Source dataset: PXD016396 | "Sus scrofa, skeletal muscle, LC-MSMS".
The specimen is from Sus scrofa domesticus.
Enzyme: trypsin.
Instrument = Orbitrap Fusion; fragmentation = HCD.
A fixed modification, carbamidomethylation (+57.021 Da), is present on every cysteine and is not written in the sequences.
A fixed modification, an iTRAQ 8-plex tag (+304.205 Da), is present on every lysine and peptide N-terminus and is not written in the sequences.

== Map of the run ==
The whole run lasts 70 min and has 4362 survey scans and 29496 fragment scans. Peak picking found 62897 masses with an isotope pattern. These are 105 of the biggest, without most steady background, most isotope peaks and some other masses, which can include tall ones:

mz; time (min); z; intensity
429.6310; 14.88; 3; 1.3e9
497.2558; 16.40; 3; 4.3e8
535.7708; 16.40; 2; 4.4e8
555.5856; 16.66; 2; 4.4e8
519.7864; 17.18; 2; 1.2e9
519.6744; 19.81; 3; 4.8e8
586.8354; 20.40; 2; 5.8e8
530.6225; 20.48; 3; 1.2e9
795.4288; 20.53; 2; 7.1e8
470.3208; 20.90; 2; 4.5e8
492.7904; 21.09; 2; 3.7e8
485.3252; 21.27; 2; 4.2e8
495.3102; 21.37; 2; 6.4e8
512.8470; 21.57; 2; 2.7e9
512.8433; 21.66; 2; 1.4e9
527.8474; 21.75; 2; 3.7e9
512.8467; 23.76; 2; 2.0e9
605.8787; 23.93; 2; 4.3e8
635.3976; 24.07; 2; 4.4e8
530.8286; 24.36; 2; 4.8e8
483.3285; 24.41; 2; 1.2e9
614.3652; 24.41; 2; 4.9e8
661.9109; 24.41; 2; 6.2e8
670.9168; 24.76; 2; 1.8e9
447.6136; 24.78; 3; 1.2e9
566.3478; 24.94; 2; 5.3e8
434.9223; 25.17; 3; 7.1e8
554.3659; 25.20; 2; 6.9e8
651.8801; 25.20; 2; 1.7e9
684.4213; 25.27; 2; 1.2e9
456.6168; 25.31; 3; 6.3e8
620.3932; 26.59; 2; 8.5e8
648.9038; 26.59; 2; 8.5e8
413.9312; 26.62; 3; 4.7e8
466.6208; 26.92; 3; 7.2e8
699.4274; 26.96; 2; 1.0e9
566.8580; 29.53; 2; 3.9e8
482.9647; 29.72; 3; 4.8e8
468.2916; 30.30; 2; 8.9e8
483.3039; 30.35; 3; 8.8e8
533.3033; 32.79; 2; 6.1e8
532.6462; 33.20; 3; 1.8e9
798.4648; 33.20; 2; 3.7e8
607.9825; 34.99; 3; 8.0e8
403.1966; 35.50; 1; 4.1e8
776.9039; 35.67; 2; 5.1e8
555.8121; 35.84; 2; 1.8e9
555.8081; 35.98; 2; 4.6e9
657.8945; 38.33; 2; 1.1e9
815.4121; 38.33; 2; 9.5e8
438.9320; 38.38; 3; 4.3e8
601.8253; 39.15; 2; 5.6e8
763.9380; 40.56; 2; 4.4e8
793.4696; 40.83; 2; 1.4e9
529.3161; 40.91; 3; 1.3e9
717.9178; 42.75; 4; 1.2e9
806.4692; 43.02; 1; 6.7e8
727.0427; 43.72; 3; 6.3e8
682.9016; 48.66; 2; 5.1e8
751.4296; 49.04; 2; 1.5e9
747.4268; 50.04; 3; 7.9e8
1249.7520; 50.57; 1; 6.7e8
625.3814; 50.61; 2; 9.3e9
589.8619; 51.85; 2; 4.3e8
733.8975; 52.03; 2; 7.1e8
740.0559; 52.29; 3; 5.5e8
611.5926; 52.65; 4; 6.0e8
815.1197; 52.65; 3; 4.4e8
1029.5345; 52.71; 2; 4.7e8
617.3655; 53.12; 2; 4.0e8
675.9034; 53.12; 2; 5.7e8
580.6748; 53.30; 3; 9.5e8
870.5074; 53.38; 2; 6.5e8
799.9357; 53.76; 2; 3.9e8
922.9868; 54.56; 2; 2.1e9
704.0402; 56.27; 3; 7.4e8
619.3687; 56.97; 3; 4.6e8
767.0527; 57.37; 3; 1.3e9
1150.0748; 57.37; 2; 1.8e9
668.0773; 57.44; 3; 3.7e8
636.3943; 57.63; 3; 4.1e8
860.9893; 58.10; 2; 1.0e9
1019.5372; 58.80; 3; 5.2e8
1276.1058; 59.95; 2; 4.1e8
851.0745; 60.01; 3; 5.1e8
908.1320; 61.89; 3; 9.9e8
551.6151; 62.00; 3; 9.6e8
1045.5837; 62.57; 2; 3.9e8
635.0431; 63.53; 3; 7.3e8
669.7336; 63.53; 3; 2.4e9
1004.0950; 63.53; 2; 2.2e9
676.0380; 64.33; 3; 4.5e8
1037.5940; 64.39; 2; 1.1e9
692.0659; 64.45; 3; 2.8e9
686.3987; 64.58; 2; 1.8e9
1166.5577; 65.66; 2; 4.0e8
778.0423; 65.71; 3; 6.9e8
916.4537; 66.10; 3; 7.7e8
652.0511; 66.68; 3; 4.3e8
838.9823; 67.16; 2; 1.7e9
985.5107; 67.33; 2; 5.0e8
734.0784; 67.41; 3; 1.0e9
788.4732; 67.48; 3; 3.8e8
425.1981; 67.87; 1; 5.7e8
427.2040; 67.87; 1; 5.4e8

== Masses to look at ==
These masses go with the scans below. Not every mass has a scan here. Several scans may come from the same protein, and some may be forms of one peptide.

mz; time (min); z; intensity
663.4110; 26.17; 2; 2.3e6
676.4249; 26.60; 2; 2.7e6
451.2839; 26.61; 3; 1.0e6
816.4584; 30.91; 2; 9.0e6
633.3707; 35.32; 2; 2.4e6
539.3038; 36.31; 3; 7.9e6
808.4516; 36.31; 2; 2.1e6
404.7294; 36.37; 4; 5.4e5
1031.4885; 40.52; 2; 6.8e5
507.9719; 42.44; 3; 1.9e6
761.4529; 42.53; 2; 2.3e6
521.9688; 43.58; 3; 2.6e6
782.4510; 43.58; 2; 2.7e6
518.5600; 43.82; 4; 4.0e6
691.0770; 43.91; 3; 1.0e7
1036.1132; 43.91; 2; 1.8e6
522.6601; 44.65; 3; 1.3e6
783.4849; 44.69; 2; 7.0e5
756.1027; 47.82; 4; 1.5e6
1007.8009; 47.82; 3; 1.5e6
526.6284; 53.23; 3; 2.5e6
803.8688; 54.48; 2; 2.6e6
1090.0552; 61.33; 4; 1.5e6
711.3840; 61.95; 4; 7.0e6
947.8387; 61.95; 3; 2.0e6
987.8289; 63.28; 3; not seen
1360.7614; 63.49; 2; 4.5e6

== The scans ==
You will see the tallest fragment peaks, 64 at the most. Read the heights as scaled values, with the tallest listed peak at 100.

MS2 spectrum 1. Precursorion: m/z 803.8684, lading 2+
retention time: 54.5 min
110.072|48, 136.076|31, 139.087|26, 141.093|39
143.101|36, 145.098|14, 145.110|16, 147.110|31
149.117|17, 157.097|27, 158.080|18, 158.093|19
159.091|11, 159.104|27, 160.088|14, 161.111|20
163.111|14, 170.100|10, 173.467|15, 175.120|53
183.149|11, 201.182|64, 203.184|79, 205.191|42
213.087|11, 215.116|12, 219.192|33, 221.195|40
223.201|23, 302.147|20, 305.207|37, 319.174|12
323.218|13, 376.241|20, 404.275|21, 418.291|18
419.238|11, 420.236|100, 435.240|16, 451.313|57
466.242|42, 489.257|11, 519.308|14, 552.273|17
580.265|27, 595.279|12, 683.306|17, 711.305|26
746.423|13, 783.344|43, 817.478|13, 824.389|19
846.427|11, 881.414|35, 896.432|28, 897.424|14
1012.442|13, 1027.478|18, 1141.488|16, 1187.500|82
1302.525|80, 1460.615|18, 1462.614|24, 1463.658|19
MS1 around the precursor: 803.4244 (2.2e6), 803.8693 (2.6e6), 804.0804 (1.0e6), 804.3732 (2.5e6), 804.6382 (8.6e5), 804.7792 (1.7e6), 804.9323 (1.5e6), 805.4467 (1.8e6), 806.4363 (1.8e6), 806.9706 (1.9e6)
Leading candidate: DCMLGMEFSGR
Confidence in the match: 0.99
Ion assignments:
- 158.093: y1-NH3
- 175.120: y1
- 215.116: y2-NH3
- 302.147: y3-NH3
- 319.174: y3
- 420.236: b1
- 466.242: y4
- 552.273: a2
- 580.265: b2
- 595.279: y5
- 683.306: a3
- 711.305: b3
- 783.344: y7
- 824.389: b4
- 881.414: b5
- 896.432: y8
- 1012.442: b6
- 1027.478: y9
- 1141.488: b7
- 1187.500: y10

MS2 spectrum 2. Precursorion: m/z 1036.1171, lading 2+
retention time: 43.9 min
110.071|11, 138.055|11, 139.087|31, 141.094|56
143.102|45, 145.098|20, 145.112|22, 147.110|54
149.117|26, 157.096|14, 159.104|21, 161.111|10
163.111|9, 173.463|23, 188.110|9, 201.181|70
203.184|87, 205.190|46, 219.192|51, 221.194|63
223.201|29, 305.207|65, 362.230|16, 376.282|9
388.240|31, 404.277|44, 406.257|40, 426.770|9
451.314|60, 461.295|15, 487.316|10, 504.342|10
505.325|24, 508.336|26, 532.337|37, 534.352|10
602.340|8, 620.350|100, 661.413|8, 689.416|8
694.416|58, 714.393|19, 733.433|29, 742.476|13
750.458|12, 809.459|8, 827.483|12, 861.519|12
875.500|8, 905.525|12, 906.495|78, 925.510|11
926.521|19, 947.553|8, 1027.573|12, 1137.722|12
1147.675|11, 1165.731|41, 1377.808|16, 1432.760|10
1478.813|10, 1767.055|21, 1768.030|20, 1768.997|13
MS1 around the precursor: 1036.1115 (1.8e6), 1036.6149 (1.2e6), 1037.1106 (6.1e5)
Leading candidate: TVDLKPDWGK
Confidence in the match: 0.99
Ion assignments:
- 406.257: b1
- 451.314: y1
- 487.316: b2-H2O
- 505.325: b2
- 508.336: y2
- 602.340: b3-H2O
- 620.350: b3
- 661.413: internal-DLK
- 689.416: b7(2+)
- 694.416: y3
- 733.433: b4
- 906.495: y5
- 1165.731: b5
- 1377.808: b7

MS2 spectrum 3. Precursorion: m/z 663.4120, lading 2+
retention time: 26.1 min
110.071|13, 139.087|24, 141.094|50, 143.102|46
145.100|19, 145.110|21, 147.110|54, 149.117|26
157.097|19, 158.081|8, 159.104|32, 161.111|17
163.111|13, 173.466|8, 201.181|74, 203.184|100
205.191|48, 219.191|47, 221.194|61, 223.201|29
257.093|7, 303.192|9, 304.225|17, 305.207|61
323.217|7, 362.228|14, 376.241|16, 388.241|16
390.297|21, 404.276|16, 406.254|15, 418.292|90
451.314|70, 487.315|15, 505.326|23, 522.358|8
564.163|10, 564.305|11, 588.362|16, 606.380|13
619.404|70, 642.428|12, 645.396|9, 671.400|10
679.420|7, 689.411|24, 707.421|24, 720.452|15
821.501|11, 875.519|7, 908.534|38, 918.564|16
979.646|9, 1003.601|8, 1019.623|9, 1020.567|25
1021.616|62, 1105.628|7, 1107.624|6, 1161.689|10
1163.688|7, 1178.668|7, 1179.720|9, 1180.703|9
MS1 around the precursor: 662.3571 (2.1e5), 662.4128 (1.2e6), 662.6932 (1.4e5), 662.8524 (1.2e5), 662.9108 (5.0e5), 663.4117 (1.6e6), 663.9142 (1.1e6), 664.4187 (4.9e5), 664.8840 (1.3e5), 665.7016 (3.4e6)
Leading candidate: ISTTPAK
Confidence in the match: 0.99
Ion assignments:
- 390.297: a1
- 418.292: b1
- 451.314: y1
- 487.315: b2-H2O
- 505.326: b2
- 522.358: y2
- 588.362: b3-H2O
- 606.380: b3
- 619.404: y3
- 689.411: b4-H2O
- 707.421: b4
- 720.452: y4
- 821.501: y5
- 875.519: b6
- 908.534: y6

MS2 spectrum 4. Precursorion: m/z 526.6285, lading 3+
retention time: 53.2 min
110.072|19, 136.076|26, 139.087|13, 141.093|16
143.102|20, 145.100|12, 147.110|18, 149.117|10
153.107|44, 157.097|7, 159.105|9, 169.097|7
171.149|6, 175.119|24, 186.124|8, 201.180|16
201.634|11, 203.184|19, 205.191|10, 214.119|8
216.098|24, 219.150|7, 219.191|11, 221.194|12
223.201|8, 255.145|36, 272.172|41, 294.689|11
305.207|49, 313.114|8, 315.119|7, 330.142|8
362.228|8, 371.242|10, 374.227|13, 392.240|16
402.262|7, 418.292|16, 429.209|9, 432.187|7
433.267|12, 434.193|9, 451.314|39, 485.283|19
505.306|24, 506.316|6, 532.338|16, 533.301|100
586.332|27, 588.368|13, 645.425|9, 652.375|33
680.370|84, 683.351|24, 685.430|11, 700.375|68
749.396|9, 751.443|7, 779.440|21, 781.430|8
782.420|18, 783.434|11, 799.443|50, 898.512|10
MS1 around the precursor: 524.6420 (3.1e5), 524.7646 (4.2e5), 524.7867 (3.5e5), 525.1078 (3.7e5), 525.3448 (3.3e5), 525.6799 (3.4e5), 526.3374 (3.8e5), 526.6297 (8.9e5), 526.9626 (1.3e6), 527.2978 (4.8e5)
Leading candidate: PMFVVNTNVPR
Confidence in the match: 0.99
Ion assignments:
- 175.119: y1
- 186.124: y3(2+)
- 214.119: internal-VN
- 216.098: internal-NT
- 255.145: y2-NH3
- 272.172: y2
- 330.142: internal-NTN
- 371.242: y3
- 402.262: b1
- 429.209: internal-VNTN
- 485.283: y4
- 533.301: b2
- 586.332: y5
- 652.375: a3
- 680.370: b3
- 683.351: y6-NH3
- 700.375: y6
- 779.440: b4
- 781.430: y7-H2O
- 782.420: y7-NH3
- 799.443: y7
- 898.512: y8

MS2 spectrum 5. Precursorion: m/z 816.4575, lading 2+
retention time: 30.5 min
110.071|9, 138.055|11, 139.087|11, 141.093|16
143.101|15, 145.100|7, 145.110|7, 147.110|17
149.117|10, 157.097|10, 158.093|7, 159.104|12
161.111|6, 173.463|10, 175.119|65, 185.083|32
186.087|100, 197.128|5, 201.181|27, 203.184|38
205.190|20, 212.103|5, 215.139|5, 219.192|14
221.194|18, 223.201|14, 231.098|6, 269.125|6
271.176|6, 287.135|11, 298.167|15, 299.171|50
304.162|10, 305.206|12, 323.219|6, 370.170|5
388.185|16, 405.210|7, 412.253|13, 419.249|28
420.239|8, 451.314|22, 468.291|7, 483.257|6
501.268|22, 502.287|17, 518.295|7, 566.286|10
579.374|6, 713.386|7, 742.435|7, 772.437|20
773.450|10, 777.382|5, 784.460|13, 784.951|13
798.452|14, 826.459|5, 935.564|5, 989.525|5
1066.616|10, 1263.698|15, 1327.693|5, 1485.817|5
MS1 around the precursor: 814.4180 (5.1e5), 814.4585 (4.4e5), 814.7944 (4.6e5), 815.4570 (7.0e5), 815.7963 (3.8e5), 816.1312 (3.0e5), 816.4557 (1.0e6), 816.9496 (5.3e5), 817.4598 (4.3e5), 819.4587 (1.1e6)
Leading candidate: NM(+15.99)PNLYQK
Confidence in the match: 0.80
Ion assignments:
- 419.249: b1
- 451.314: y1
- 502.287: b2-CH4SO
- 566.286: b2
- 579.374: y2
- 713.386: b4-CH4SO
- 742.435: y3
- 777.382: b4
- 989.525: b6-CH4SO
- 1066.616: y6

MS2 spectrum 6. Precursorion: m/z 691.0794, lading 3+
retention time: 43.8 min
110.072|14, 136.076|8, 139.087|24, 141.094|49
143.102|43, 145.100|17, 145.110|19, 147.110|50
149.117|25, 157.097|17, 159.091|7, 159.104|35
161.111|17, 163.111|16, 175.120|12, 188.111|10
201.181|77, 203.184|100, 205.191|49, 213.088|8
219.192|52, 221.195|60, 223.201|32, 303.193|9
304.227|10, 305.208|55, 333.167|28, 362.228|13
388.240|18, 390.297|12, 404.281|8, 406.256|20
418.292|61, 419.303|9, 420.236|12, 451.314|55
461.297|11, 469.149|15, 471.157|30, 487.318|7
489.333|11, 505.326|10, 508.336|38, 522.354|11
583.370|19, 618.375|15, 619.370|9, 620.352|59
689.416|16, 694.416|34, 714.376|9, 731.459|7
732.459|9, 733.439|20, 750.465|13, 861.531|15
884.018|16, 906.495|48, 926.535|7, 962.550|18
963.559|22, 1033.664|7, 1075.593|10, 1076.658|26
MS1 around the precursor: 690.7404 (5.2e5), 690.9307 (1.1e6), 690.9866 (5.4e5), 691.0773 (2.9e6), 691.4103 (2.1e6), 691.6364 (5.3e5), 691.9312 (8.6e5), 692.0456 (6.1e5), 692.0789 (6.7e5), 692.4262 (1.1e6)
The same neutral mass as scan 2, at another charge and at about the same time. Shared peaks include scan 2's b2, b3, b4, b7(2+), y1, y2, y3 and y5.
Leading candidate: TVDLKPDWGK
Confidence in the match: 0.99
Ion assignments:
- 159.091: immonium W
- 406.256: b1
- 451.314: y1
- 487.318: b2-H2O
- 505.326: b2
- 508.336: y2
- 583.370: b5(2+)
- 620.352: b3
- 689.416: b7(2+)
- 694.416: y3
- 733.439: b4
- 906.495: y5

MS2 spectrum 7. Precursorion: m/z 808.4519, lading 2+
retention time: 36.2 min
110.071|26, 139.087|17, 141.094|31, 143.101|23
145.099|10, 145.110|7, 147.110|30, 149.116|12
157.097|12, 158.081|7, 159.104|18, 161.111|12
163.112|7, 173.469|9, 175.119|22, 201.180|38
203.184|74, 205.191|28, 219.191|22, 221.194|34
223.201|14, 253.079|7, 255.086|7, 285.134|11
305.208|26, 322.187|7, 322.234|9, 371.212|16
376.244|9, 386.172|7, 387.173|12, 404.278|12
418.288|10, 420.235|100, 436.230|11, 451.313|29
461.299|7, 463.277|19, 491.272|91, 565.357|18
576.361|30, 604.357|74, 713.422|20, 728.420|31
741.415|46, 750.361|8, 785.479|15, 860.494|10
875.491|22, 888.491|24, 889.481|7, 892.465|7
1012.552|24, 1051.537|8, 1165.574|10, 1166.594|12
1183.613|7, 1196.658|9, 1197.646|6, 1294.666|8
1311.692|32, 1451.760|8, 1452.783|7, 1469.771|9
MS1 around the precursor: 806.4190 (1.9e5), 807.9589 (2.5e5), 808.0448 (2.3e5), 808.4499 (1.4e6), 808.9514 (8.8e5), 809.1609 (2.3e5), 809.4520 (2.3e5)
Leading candidate: DAIHFYNK
Confidence in the match: 0.99
Ion assignments:
- 110.071: immonium H
- 285.134: internal-HF
- 305.208: whole tag
- 322.187: internal-AIH
- 371.212: b4(2+)
- 420.235: b1
- 451.313: y1
- 463.277: a2
- 491.272: b2
- 565.357: y2
- 576.361: a3
- 604.357: b3
- 713.422: a4
- 728.420: y3
- 741.415: b4
- 875.491: y4
- 888.491: b5
- 1012.552: y5
- 1051.537: b6
- 1165.574: b7
- 1196.658: y7

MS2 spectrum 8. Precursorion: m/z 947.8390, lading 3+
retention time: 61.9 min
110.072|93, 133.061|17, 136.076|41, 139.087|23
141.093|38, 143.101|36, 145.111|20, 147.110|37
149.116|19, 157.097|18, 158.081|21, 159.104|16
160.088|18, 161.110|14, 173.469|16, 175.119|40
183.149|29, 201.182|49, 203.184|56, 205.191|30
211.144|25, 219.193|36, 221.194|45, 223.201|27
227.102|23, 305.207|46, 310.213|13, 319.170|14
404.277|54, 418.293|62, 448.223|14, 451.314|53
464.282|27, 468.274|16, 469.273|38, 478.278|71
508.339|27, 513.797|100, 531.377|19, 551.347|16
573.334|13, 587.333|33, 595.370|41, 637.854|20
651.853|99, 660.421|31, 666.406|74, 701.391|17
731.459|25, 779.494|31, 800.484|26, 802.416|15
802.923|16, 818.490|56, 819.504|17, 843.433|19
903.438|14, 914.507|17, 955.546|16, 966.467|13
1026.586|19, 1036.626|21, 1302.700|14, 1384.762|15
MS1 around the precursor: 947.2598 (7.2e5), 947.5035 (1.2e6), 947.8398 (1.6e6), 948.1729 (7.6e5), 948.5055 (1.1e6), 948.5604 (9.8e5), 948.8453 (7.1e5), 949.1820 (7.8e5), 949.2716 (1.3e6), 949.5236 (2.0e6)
Leading candidate: LLEASHAFEVSDSN(+0.98)GSLIASGK
Confidence in the match: 0.90
Alternative assignments: LLEASHAFEVSDSNGSLIASGK via the M+1 peak - 0.05
Ion assignments under the best match:
- 110.072: immonium H
- 418.293: b1
- 451.314: y1
- 469.273: b6-H2O(2+)
- 478.278: b6(2+)
- 508.339: y2
- 513.797: b7(2+)
- 531.377: b2
- 587.333: b8(2+)
- 595.370: y3
- 651.853: b9(2+)
- 660.421: b3
- 666.406: y4
- 701.391: b10(2+)
- 731.459: b4
- 779.494: y5
- 800.484: b5-H2O
- 802.416: b12(2+)
- 802.923: b12(2+) 13C
- 818.490: b5
- 903.438: b14(2+)
- 955.546: b6
- 966.467: b16-H2O(2+)
- 1026.586: b7
- 1036.626: y8
- 1302.700: b9

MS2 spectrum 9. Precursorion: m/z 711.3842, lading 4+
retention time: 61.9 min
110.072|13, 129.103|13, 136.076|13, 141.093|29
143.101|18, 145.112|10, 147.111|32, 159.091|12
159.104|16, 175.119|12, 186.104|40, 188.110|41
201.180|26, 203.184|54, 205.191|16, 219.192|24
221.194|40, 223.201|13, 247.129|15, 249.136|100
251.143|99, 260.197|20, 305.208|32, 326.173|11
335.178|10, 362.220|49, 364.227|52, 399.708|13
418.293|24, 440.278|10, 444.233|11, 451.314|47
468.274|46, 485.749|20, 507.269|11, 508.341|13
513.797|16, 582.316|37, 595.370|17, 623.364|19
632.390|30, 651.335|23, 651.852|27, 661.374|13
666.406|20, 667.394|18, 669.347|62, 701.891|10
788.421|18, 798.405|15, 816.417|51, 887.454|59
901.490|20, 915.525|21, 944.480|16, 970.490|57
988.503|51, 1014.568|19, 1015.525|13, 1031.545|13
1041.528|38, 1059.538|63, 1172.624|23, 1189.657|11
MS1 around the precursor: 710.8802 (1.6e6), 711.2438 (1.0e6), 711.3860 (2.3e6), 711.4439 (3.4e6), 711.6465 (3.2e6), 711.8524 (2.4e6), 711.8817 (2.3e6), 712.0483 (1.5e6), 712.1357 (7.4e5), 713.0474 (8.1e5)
Leading candidate: LLEASHAFEVSDSNGSLIASGK via the M+2 peak
Confidence in the match: 0.50
Alternative assignments: LLEASHAFEVSDSN(+0.98)GSLIASGK via the M+1 peak - 0.35
Ion assignments under the best match:
- 110.072: immonium H
- 418.293: b1
- 451.314: y1
- 508.341: y2
- 513.797: b7(2+)
- 595.370: y3
- 651.852: b9(2+)
- 666.406: y4

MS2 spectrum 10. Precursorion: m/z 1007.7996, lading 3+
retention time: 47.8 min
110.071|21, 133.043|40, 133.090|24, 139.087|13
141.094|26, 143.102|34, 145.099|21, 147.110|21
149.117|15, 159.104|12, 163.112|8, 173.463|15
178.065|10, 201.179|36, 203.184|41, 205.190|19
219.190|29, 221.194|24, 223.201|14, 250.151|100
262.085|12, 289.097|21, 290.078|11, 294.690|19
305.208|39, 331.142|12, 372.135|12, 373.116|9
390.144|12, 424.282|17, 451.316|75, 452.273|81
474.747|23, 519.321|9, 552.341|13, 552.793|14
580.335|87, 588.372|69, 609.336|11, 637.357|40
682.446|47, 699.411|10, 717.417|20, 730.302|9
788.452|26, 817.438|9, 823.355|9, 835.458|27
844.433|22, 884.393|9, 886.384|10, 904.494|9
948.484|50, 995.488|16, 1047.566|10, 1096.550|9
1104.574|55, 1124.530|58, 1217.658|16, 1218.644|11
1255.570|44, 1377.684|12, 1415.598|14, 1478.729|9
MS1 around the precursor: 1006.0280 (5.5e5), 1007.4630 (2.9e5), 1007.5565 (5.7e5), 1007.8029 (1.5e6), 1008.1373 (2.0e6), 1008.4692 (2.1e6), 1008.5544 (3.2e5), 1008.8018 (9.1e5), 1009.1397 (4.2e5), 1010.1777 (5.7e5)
Leading candidate: FQGPTCEMCQTCLGVCAEHK
Confidence in the match: 0.99
Ion assignments:
- 110.071: immonium H
- 133.043: immonium C(cam)
- 262.085: internal-TC
- 289.097: internal-CQ
- 290.078: internal-CE
- 294.690: y2(2+)
- 331.142: internal-CLG
- 372.135: internal-CQT-H2O
- 390.144: internal-CQT
- 424.282: a1
- 451.316: y1
- 474.747: y5(2+)
- 552.341: a2
- 552.793: y7(2+)
- 580.335: b2
- 588.372: y2
- 609.336: y8(2+)
- 637.357: b3
- 699.411: y3-H2O
- 717.417: y3
- 788.452: y4
- 817.438: b5-H2O
- 835.458: b5
- 948.484: y5
- 995.488: b6
- 1104.574: y7
- 1124.530: b7
- 1217.658: y8
- 1255.570: b8
- 1377.684: y9
- 1415.598: b9
- 1478.729: y10

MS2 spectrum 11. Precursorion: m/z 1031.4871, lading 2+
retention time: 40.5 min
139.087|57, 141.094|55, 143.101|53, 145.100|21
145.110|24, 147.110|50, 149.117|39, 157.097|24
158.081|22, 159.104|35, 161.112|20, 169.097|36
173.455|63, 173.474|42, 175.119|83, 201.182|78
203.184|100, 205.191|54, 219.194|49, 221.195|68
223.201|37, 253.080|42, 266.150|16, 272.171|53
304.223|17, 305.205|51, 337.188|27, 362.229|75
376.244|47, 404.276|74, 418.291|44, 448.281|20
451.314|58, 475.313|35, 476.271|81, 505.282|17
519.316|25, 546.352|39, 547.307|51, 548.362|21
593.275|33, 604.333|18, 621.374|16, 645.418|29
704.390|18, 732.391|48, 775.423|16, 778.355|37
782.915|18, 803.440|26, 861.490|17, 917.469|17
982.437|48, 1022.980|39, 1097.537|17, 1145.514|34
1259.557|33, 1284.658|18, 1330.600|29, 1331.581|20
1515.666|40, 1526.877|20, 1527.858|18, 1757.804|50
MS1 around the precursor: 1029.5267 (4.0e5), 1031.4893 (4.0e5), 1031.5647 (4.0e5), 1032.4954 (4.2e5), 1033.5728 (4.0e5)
Leading candidate: GNAGQANYGFANSAMER
Confidence in the match: 0.99
Ion assignments:
- 175.119: y1
- 362.229: b1
- 448.281: a2
- 476.271: b2
- 519.316: a3
- 547.307: b3
- 593.275: y5
- 604.333: b4
- 732.391: b5
- 778.355: y7
- 803.440: b6
- 917.469: b7
- 982.437: y9
- 1022.980: parent-NH3(2+)
- 1145.514: y10
- 1259.557: y11
- 1330.600: y12
- 1515.666: y14

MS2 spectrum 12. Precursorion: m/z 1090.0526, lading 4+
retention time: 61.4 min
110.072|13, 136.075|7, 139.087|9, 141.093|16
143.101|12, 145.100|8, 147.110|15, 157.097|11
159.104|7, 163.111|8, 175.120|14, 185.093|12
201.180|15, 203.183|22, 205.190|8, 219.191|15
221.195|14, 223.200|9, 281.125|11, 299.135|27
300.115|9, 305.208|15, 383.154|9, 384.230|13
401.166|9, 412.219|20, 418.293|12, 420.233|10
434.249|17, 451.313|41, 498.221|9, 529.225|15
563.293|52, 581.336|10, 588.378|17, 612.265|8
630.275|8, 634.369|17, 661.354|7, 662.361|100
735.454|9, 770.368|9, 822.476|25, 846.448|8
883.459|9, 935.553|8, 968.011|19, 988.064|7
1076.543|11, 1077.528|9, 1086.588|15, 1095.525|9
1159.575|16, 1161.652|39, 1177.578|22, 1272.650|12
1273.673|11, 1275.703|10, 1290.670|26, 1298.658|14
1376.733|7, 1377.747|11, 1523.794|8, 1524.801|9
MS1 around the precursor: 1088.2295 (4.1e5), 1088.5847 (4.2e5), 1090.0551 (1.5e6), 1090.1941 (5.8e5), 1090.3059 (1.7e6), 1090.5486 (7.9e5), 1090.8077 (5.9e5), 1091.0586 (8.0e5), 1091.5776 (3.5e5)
Leading candidate: EEVPSTETLPSDTQTTSQSVPSNIFTNPEISFHK via the M+1 peak
Confidence in the match: 0.95
Ion assignments:
- 110.072: immonium H
- 157.097: internal-PS-CO
- 185.093: internal-PS
- 281.125: internal-PSN-H2O
- 299.135: internal-PSN
- 300.115: internal-PSD
- 401.166: internal-PSDT
- 412.219: internal-QSVP
- 434.249: b1
- 451.313: y1
- 529.225: internal-PSDTQ
- 563.293: b2
- 581.336: y7(2+)
- 588.378: y2
- 634.369: a3
- 662.361: b3
- 735.454: y3
- 822.476: y4
- 846.448: b5
- 935.553: y5
- 968.011: y14(2+)
- 1076.543: b7
- 1159.575: b8-H2O
- 1161.652: y7
- 1177.578: b8
- 1272.650: b9-H2O
- 1275.703: y8
- 1290.670: b9
- 1376.733: y9
- 1377.747: y9 13C
- 1523.794: y10
- 1524.801: y10 13C

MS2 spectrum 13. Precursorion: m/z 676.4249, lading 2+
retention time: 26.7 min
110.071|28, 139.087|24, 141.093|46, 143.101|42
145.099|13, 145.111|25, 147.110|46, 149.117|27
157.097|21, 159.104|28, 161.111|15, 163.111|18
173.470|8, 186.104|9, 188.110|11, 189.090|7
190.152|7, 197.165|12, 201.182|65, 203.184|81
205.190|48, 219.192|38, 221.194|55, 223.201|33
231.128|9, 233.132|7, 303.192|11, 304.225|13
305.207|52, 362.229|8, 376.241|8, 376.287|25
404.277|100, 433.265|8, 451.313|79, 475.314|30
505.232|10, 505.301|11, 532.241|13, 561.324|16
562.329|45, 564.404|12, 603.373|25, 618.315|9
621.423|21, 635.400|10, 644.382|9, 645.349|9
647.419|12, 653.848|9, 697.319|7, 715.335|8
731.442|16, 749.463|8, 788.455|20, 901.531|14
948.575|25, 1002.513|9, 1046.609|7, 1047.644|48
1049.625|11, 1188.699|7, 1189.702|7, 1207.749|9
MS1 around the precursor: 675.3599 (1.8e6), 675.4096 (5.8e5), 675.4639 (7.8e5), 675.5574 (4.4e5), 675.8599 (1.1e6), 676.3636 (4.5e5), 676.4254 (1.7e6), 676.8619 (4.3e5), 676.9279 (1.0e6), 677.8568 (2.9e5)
Leading candidate: VAQQGLK
Confidence in the match: 0.98
Ion assignments:
- 376.287: a1
- 404.277: b1
- 451.313: y1
- 475.314: b2
- 564.404: y2
- 603.373: b3
- 621.423: y3
- 731.442: b4
- 788.455: b5
- 901.531: b6
- 948.575: y6

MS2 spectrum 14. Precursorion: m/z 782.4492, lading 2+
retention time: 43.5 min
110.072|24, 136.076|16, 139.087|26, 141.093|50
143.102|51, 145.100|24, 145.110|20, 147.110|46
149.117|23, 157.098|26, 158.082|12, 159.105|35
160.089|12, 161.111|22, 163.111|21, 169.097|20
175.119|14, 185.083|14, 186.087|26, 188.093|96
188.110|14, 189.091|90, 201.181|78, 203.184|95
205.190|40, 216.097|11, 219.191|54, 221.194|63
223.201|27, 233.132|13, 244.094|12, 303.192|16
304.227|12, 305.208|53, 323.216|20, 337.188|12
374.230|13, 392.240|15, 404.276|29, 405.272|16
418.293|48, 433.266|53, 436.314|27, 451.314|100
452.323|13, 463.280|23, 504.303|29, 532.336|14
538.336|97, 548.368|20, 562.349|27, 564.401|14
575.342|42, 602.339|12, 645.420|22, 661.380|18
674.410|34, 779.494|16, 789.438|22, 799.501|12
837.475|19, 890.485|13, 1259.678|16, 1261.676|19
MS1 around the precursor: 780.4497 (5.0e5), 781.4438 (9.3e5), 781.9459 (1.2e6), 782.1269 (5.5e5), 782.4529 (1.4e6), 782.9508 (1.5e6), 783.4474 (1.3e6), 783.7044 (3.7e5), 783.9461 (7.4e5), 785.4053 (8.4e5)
Leading candidate: QAAVYFEK
Confidence in the match: 0.98
Ion assignments:
- 136.076: immonium Y
- 305.208: whole tag
- 405.272: a1
- 433.266: b1
- 451.314: y1
- 504.303: b2
- 562.349: y2-H2O
- 575.342: b3
- 674.410: b4
- 837.475: b5
- 890.485: y4

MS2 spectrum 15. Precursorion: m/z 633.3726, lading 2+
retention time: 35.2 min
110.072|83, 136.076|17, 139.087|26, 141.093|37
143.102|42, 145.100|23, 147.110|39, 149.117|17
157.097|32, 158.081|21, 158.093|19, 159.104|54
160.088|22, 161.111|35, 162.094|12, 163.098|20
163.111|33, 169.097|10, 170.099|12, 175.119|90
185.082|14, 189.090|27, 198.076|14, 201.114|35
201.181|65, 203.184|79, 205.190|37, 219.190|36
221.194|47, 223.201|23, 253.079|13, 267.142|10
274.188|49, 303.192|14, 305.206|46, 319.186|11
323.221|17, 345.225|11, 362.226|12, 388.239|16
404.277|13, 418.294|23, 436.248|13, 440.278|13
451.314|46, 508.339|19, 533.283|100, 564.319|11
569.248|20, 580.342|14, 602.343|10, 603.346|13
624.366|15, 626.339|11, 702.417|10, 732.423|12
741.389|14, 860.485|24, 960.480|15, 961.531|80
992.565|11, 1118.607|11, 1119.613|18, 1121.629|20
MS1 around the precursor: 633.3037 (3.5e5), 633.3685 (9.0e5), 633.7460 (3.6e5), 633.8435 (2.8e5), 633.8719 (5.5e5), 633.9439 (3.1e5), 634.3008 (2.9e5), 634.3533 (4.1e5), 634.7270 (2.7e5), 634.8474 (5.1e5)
Leading candidate: TGTVSLEVR
Confidence in the match: 0.90
Ion assignments:
- 158.093: y1-NH3
- 175.119: y1
- 274.188: y2
- 603.346: y5
- 624.366: parent-H2O(2+)
- 702.417: y6
- 732.423: b5-H2O
- 860.485: y8
- 992.565: b7

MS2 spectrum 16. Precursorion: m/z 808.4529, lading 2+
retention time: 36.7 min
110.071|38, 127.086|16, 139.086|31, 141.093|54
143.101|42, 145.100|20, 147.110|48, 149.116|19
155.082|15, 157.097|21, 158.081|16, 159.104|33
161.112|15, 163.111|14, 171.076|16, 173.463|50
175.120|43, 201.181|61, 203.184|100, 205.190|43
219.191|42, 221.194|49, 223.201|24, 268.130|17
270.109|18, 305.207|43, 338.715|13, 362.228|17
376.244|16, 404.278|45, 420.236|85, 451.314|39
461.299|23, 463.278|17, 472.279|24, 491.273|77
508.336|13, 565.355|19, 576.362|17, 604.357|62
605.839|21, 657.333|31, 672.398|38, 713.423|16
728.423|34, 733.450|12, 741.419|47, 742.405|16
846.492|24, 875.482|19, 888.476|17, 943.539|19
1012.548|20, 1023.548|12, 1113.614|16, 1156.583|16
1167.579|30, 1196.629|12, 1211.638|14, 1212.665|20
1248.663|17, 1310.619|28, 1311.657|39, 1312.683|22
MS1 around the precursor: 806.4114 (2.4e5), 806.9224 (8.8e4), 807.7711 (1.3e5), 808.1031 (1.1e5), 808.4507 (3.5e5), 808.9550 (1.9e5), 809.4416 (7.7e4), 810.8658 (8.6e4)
Same precursor as scan 7. Recurring here: that scan's b3, b4, b5, y1, y2, y3, y4 and y5.
Leading candidate: DAIHFYNK
Confidence in the match: 0.99
Ion assignments:
- 110.071: immonium H
- 420.236: b1
- 451.314: y1
- 463.278: a2
- 491.273: b2
- 565.355: y2
- 576.362: a3
- 604.357: b3
- 713.423: a4
- 728.423: y3
- 741.419: b4
- 875.482: y4
- 888.476: b5
- 1012.548: y5

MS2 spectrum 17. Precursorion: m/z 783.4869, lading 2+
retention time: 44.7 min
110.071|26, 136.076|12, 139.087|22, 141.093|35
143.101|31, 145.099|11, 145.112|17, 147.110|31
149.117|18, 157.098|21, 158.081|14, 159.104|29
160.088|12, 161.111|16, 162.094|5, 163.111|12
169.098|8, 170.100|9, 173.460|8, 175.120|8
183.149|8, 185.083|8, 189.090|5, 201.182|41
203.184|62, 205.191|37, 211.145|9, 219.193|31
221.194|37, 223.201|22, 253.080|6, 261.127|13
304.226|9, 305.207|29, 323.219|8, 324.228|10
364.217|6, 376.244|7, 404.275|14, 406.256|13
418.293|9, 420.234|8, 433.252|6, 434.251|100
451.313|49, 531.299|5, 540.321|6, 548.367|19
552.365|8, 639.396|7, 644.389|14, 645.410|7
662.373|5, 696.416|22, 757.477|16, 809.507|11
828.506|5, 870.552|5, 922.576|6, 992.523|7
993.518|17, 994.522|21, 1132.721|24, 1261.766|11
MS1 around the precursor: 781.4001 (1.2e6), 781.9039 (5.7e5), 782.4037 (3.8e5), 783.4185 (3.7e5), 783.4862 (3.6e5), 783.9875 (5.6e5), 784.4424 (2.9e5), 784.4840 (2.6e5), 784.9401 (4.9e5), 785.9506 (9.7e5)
Leading candidate: EPLLIGSTK
Confidence in the match: 0.99
Ion assignments:
- 324.228: internal-PLL
- 406.256: a1
- 434.251: b1
- 451.313: y1
- 531.299: b2
- 552.365: y2
- 639.396: y3
- 644.389: b3
- 696.416: y4
- 757.477: b4
- 809.507: y5
- 870.552: b5
- 922.576: y6
- 1132.721: y8

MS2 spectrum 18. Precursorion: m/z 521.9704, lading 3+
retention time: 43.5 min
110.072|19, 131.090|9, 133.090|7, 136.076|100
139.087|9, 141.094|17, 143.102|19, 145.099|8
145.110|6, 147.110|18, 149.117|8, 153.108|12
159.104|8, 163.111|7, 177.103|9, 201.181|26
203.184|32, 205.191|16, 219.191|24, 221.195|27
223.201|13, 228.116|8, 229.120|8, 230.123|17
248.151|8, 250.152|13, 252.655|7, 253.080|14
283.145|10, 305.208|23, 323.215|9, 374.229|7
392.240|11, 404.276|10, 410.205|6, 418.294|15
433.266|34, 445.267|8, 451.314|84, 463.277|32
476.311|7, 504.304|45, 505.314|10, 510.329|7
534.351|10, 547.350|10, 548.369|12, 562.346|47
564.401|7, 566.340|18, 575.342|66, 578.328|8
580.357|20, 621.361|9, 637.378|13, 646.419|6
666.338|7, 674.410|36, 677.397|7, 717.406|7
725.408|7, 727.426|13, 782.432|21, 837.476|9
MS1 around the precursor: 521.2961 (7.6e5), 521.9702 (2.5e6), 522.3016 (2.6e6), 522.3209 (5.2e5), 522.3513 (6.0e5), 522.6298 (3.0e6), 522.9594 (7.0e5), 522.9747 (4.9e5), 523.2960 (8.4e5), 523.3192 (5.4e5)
The same neutral mass as scan 14, at another charge and at about the same time. The peaks in common include that scan's b1, b2, b3, b4, b5 and y1.
Leading candidate: QAAVYFEK
Confidence in the match: 0.99
Ion assignments:
- 136.076: immonium Y
- 410.205: internal-VYF
- 433.266: b1
- 451.314: y1
- 476.311: a2
- 504.304: b2
- 547.350: a3
- 562.346: y2-H2O
- 575.342: b3
- 580.357: y2
- 646.419: a4
- 674.410: b4
- 727.426: y3
- 837.476: b5

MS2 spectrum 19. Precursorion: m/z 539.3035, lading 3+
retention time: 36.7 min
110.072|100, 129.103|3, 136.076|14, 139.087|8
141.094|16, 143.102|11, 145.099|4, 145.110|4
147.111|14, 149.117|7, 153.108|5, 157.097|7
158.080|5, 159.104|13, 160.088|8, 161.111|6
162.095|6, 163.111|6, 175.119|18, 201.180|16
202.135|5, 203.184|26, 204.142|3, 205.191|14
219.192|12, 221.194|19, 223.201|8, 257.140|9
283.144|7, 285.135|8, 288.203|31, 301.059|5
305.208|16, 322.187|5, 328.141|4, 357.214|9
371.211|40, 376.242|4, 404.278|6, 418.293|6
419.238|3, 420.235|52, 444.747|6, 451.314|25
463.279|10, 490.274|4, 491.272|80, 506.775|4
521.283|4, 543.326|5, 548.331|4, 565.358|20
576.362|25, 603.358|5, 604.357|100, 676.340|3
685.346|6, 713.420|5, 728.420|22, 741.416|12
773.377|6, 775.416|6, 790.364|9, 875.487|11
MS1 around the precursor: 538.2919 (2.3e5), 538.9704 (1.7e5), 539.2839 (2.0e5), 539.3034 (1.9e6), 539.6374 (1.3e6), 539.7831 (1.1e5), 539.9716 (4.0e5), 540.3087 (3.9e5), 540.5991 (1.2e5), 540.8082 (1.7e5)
Same neutral mass as scan 7, at another charge and at about the same time. Shared peaks include scan 7's b2, b3, b4, b4(2+), y1, y2, y3 and y4.
Leading candidate: DAIHFYNK
Confidence in the match: 0.99
Ion assignments:
- 110.072: immonium H
- 136.076: immonium Y
- 257.140: internal-HF-CO
- 285.135: internal-HF
- 322.187: internal-AIH
- 371.211: b4(2+)
- 420.235: b1
- 444.747: b5(2+)
- 451.314: y1
- 463.279: a2
- 491.272: b2
- 506.775: y5(2+)
- 548.331: y2-NH3
- 565.358: y2
- 576.362: a3
- 604.357: b3
- 713.420: a4
- 728.420: y3
- 741.416: b4
- 875.487: y4

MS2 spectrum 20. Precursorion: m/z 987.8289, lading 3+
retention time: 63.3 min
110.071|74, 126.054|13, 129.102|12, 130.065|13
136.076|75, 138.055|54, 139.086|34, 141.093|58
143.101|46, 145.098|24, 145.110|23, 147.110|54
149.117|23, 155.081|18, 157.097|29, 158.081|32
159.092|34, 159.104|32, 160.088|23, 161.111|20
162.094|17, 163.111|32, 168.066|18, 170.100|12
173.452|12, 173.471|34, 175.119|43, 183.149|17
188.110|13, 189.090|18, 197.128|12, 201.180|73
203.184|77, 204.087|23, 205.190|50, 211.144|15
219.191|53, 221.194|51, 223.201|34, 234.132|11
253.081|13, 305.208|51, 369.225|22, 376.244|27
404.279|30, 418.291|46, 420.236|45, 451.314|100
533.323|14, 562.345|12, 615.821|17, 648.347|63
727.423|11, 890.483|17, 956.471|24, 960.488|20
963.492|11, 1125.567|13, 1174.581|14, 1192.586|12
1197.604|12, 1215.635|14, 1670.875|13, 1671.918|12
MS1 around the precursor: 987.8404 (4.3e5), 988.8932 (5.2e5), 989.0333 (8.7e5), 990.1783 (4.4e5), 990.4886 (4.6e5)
Leading candidate: DLDPTNMTYMTNQAAVYFEK via the M+1 peak
Confidence in the match: 0.80
Alternative assignments: DLDPTNMTYMTN(+0.98)QAAVYFEK - 0.05
Ion assignments under the best match:
- 136.076: immonium Y
- 305.208: whole tag
- 420.236: b1
- 451.314: y1
- 533.323: b2
- 562.345: y2-H2O
- 648.347: b3
- 727.423: y3
- 890.483: y4
- 960.488: b6

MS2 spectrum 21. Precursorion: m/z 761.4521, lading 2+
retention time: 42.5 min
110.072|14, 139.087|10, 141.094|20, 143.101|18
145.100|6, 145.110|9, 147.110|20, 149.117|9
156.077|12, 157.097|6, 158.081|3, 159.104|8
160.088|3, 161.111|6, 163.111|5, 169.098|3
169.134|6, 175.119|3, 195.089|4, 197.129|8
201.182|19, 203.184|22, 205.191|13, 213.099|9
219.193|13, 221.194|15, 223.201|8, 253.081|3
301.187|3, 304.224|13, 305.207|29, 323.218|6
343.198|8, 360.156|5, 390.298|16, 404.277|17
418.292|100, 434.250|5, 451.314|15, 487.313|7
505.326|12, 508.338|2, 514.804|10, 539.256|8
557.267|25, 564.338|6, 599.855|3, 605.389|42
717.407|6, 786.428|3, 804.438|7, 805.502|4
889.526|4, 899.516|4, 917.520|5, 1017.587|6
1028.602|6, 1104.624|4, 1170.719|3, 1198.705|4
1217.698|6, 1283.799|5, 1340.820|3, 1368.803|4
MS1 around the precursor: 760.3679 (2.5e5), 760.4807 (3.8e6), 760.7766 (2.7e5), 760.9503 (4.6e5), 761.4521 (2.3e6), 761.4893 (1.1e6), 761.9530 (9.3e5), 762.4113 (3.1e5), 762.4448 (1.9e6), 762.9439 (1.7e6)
Leading candidate: LSPDSIPGK
Confidence in the match: 0.99
Ion assignments:
- 390.298: a1
- 418.292: b1
- 451.314: y1
- 487.313: b2-H2O
- 505.326: b2
- 508.338: y2
- 605.389: y3
- 717.407: b4
- 786.428: b5-H2O
- 804.438: b5
- 805.502: y5
- 889.526: a6
- 899.516: b6-H2O
- 917.520: b6
- 1017.587: y7
- 1104.624: y8

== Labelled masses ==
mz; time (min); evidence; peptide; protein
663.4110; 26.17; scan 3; ISTTPAK; ITGB1
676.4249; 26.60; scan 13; VAQQGLK; Fatty acid synthase (A0A4X1U8L3)
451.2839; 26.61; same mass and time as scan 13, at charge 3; VAQQGLK; Fatty acid synthase (A0A4X1U8L3)
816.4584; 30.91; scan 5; NM(+15.99)PNLYQK (uncertain); STIP1, if the peptide is right
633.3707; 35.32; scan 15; TGTVSLEVR; Fatty acid synthase (A0A4X1U8L3)
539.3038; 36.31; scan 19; DAIHFYNK; STIP1
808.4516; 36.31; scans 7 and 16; DAIHFYNK; STIP1
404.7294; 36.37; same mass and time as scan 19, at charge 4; DAIHFYNK; STIP1
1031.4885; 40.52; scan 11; GNAGQANYGFANSAMER; Fatty acid synthase (A0A4X1U8L3)
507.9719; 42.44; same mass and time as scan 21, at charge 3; LSPDSIPGK; Fatty acid synthase (A0A4X1U8L3)
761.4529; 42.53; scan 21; LSPDSIPGK; Fatty acid synthase (A0A4X1U8L3)
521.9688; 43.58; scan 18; QAAVYFEK; STIP1
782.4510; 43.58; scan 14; QAAVYFEK; STIP1
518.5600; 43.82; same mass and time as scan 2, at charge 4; TVDLKPDWGK; STIP1
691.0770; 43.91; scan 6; TVDLKPDWGK; STIP1
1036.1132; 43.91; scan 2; TVDLKPDWGK; STIP1
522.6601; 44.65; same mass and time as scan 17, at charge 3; EPLLIGSTK; Fatty acid synthase (A0A4X1U8L3)
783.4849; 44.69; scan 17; EPLLIGSTK; Fatty acid synthase (A0A4X1U8L3)
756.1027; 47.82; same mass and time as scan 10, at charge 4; FQGPTCEMCQTCLGVCAEHK; ITGB1
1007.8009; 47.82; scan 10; FQGPTCEMCQTCLGVCAEHK; ITGB1
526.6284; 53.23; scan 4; PMFVVNTNVPR; MIF
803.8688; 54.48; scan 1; DCMLGMEFSGR; Fatty acid synthase (A0A4X1U8L3)
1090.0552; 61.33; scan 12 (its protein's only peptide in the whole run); EEVPSTETLPSDTQTTSQSVPSNIFTNPEISFHK via the M+1 peak; Ig-like domain-containing protein (A0A8D0VAP5) (rests on one peptide)
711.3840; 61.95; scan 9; LLEASHAFEVSDSNGSLIASGK via the M+2 peak (uncertain); Fatty acid synthase (A0A4X1U8L3)
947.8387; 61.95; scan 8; LLEASHAFEVSDSN(+0.98)GSLIASGK; Fatty acid synthase (A0A4X1U8L3)
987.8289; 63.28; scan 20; DLDPTNMTYMTNQAAVYFEK via the M+1 peak (uncertain); STIP1
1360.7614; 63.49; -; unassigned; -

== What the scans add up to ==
- Scans 1, 8, 9, 11, 13, 15, 17 and 21: 7 peptides of Fatty acid synthase (A0A4X1U8L3). These scans cover residues 318-326, 956-986, 1182-1188, 1611-1619, 1624-1634 and 2055-2071 of its 2540 residues.
- Scans 2, 6, 7, 14, 16, 18, 19 and 20: 4 peptides of Stress-induced-phosphoprotein 1 (STIP1, A0A0B8RZ32). These scans cover residues 64-73, 253-272 and 318-325 of its 543 residues. Scan 5 may belong here too.
- Scans 3 and 10: 2 peptides of Integrin beta-1 (ITGB1, Q9GLP0). These scans cover residues 196-202 and 625-644 of its 798 residues.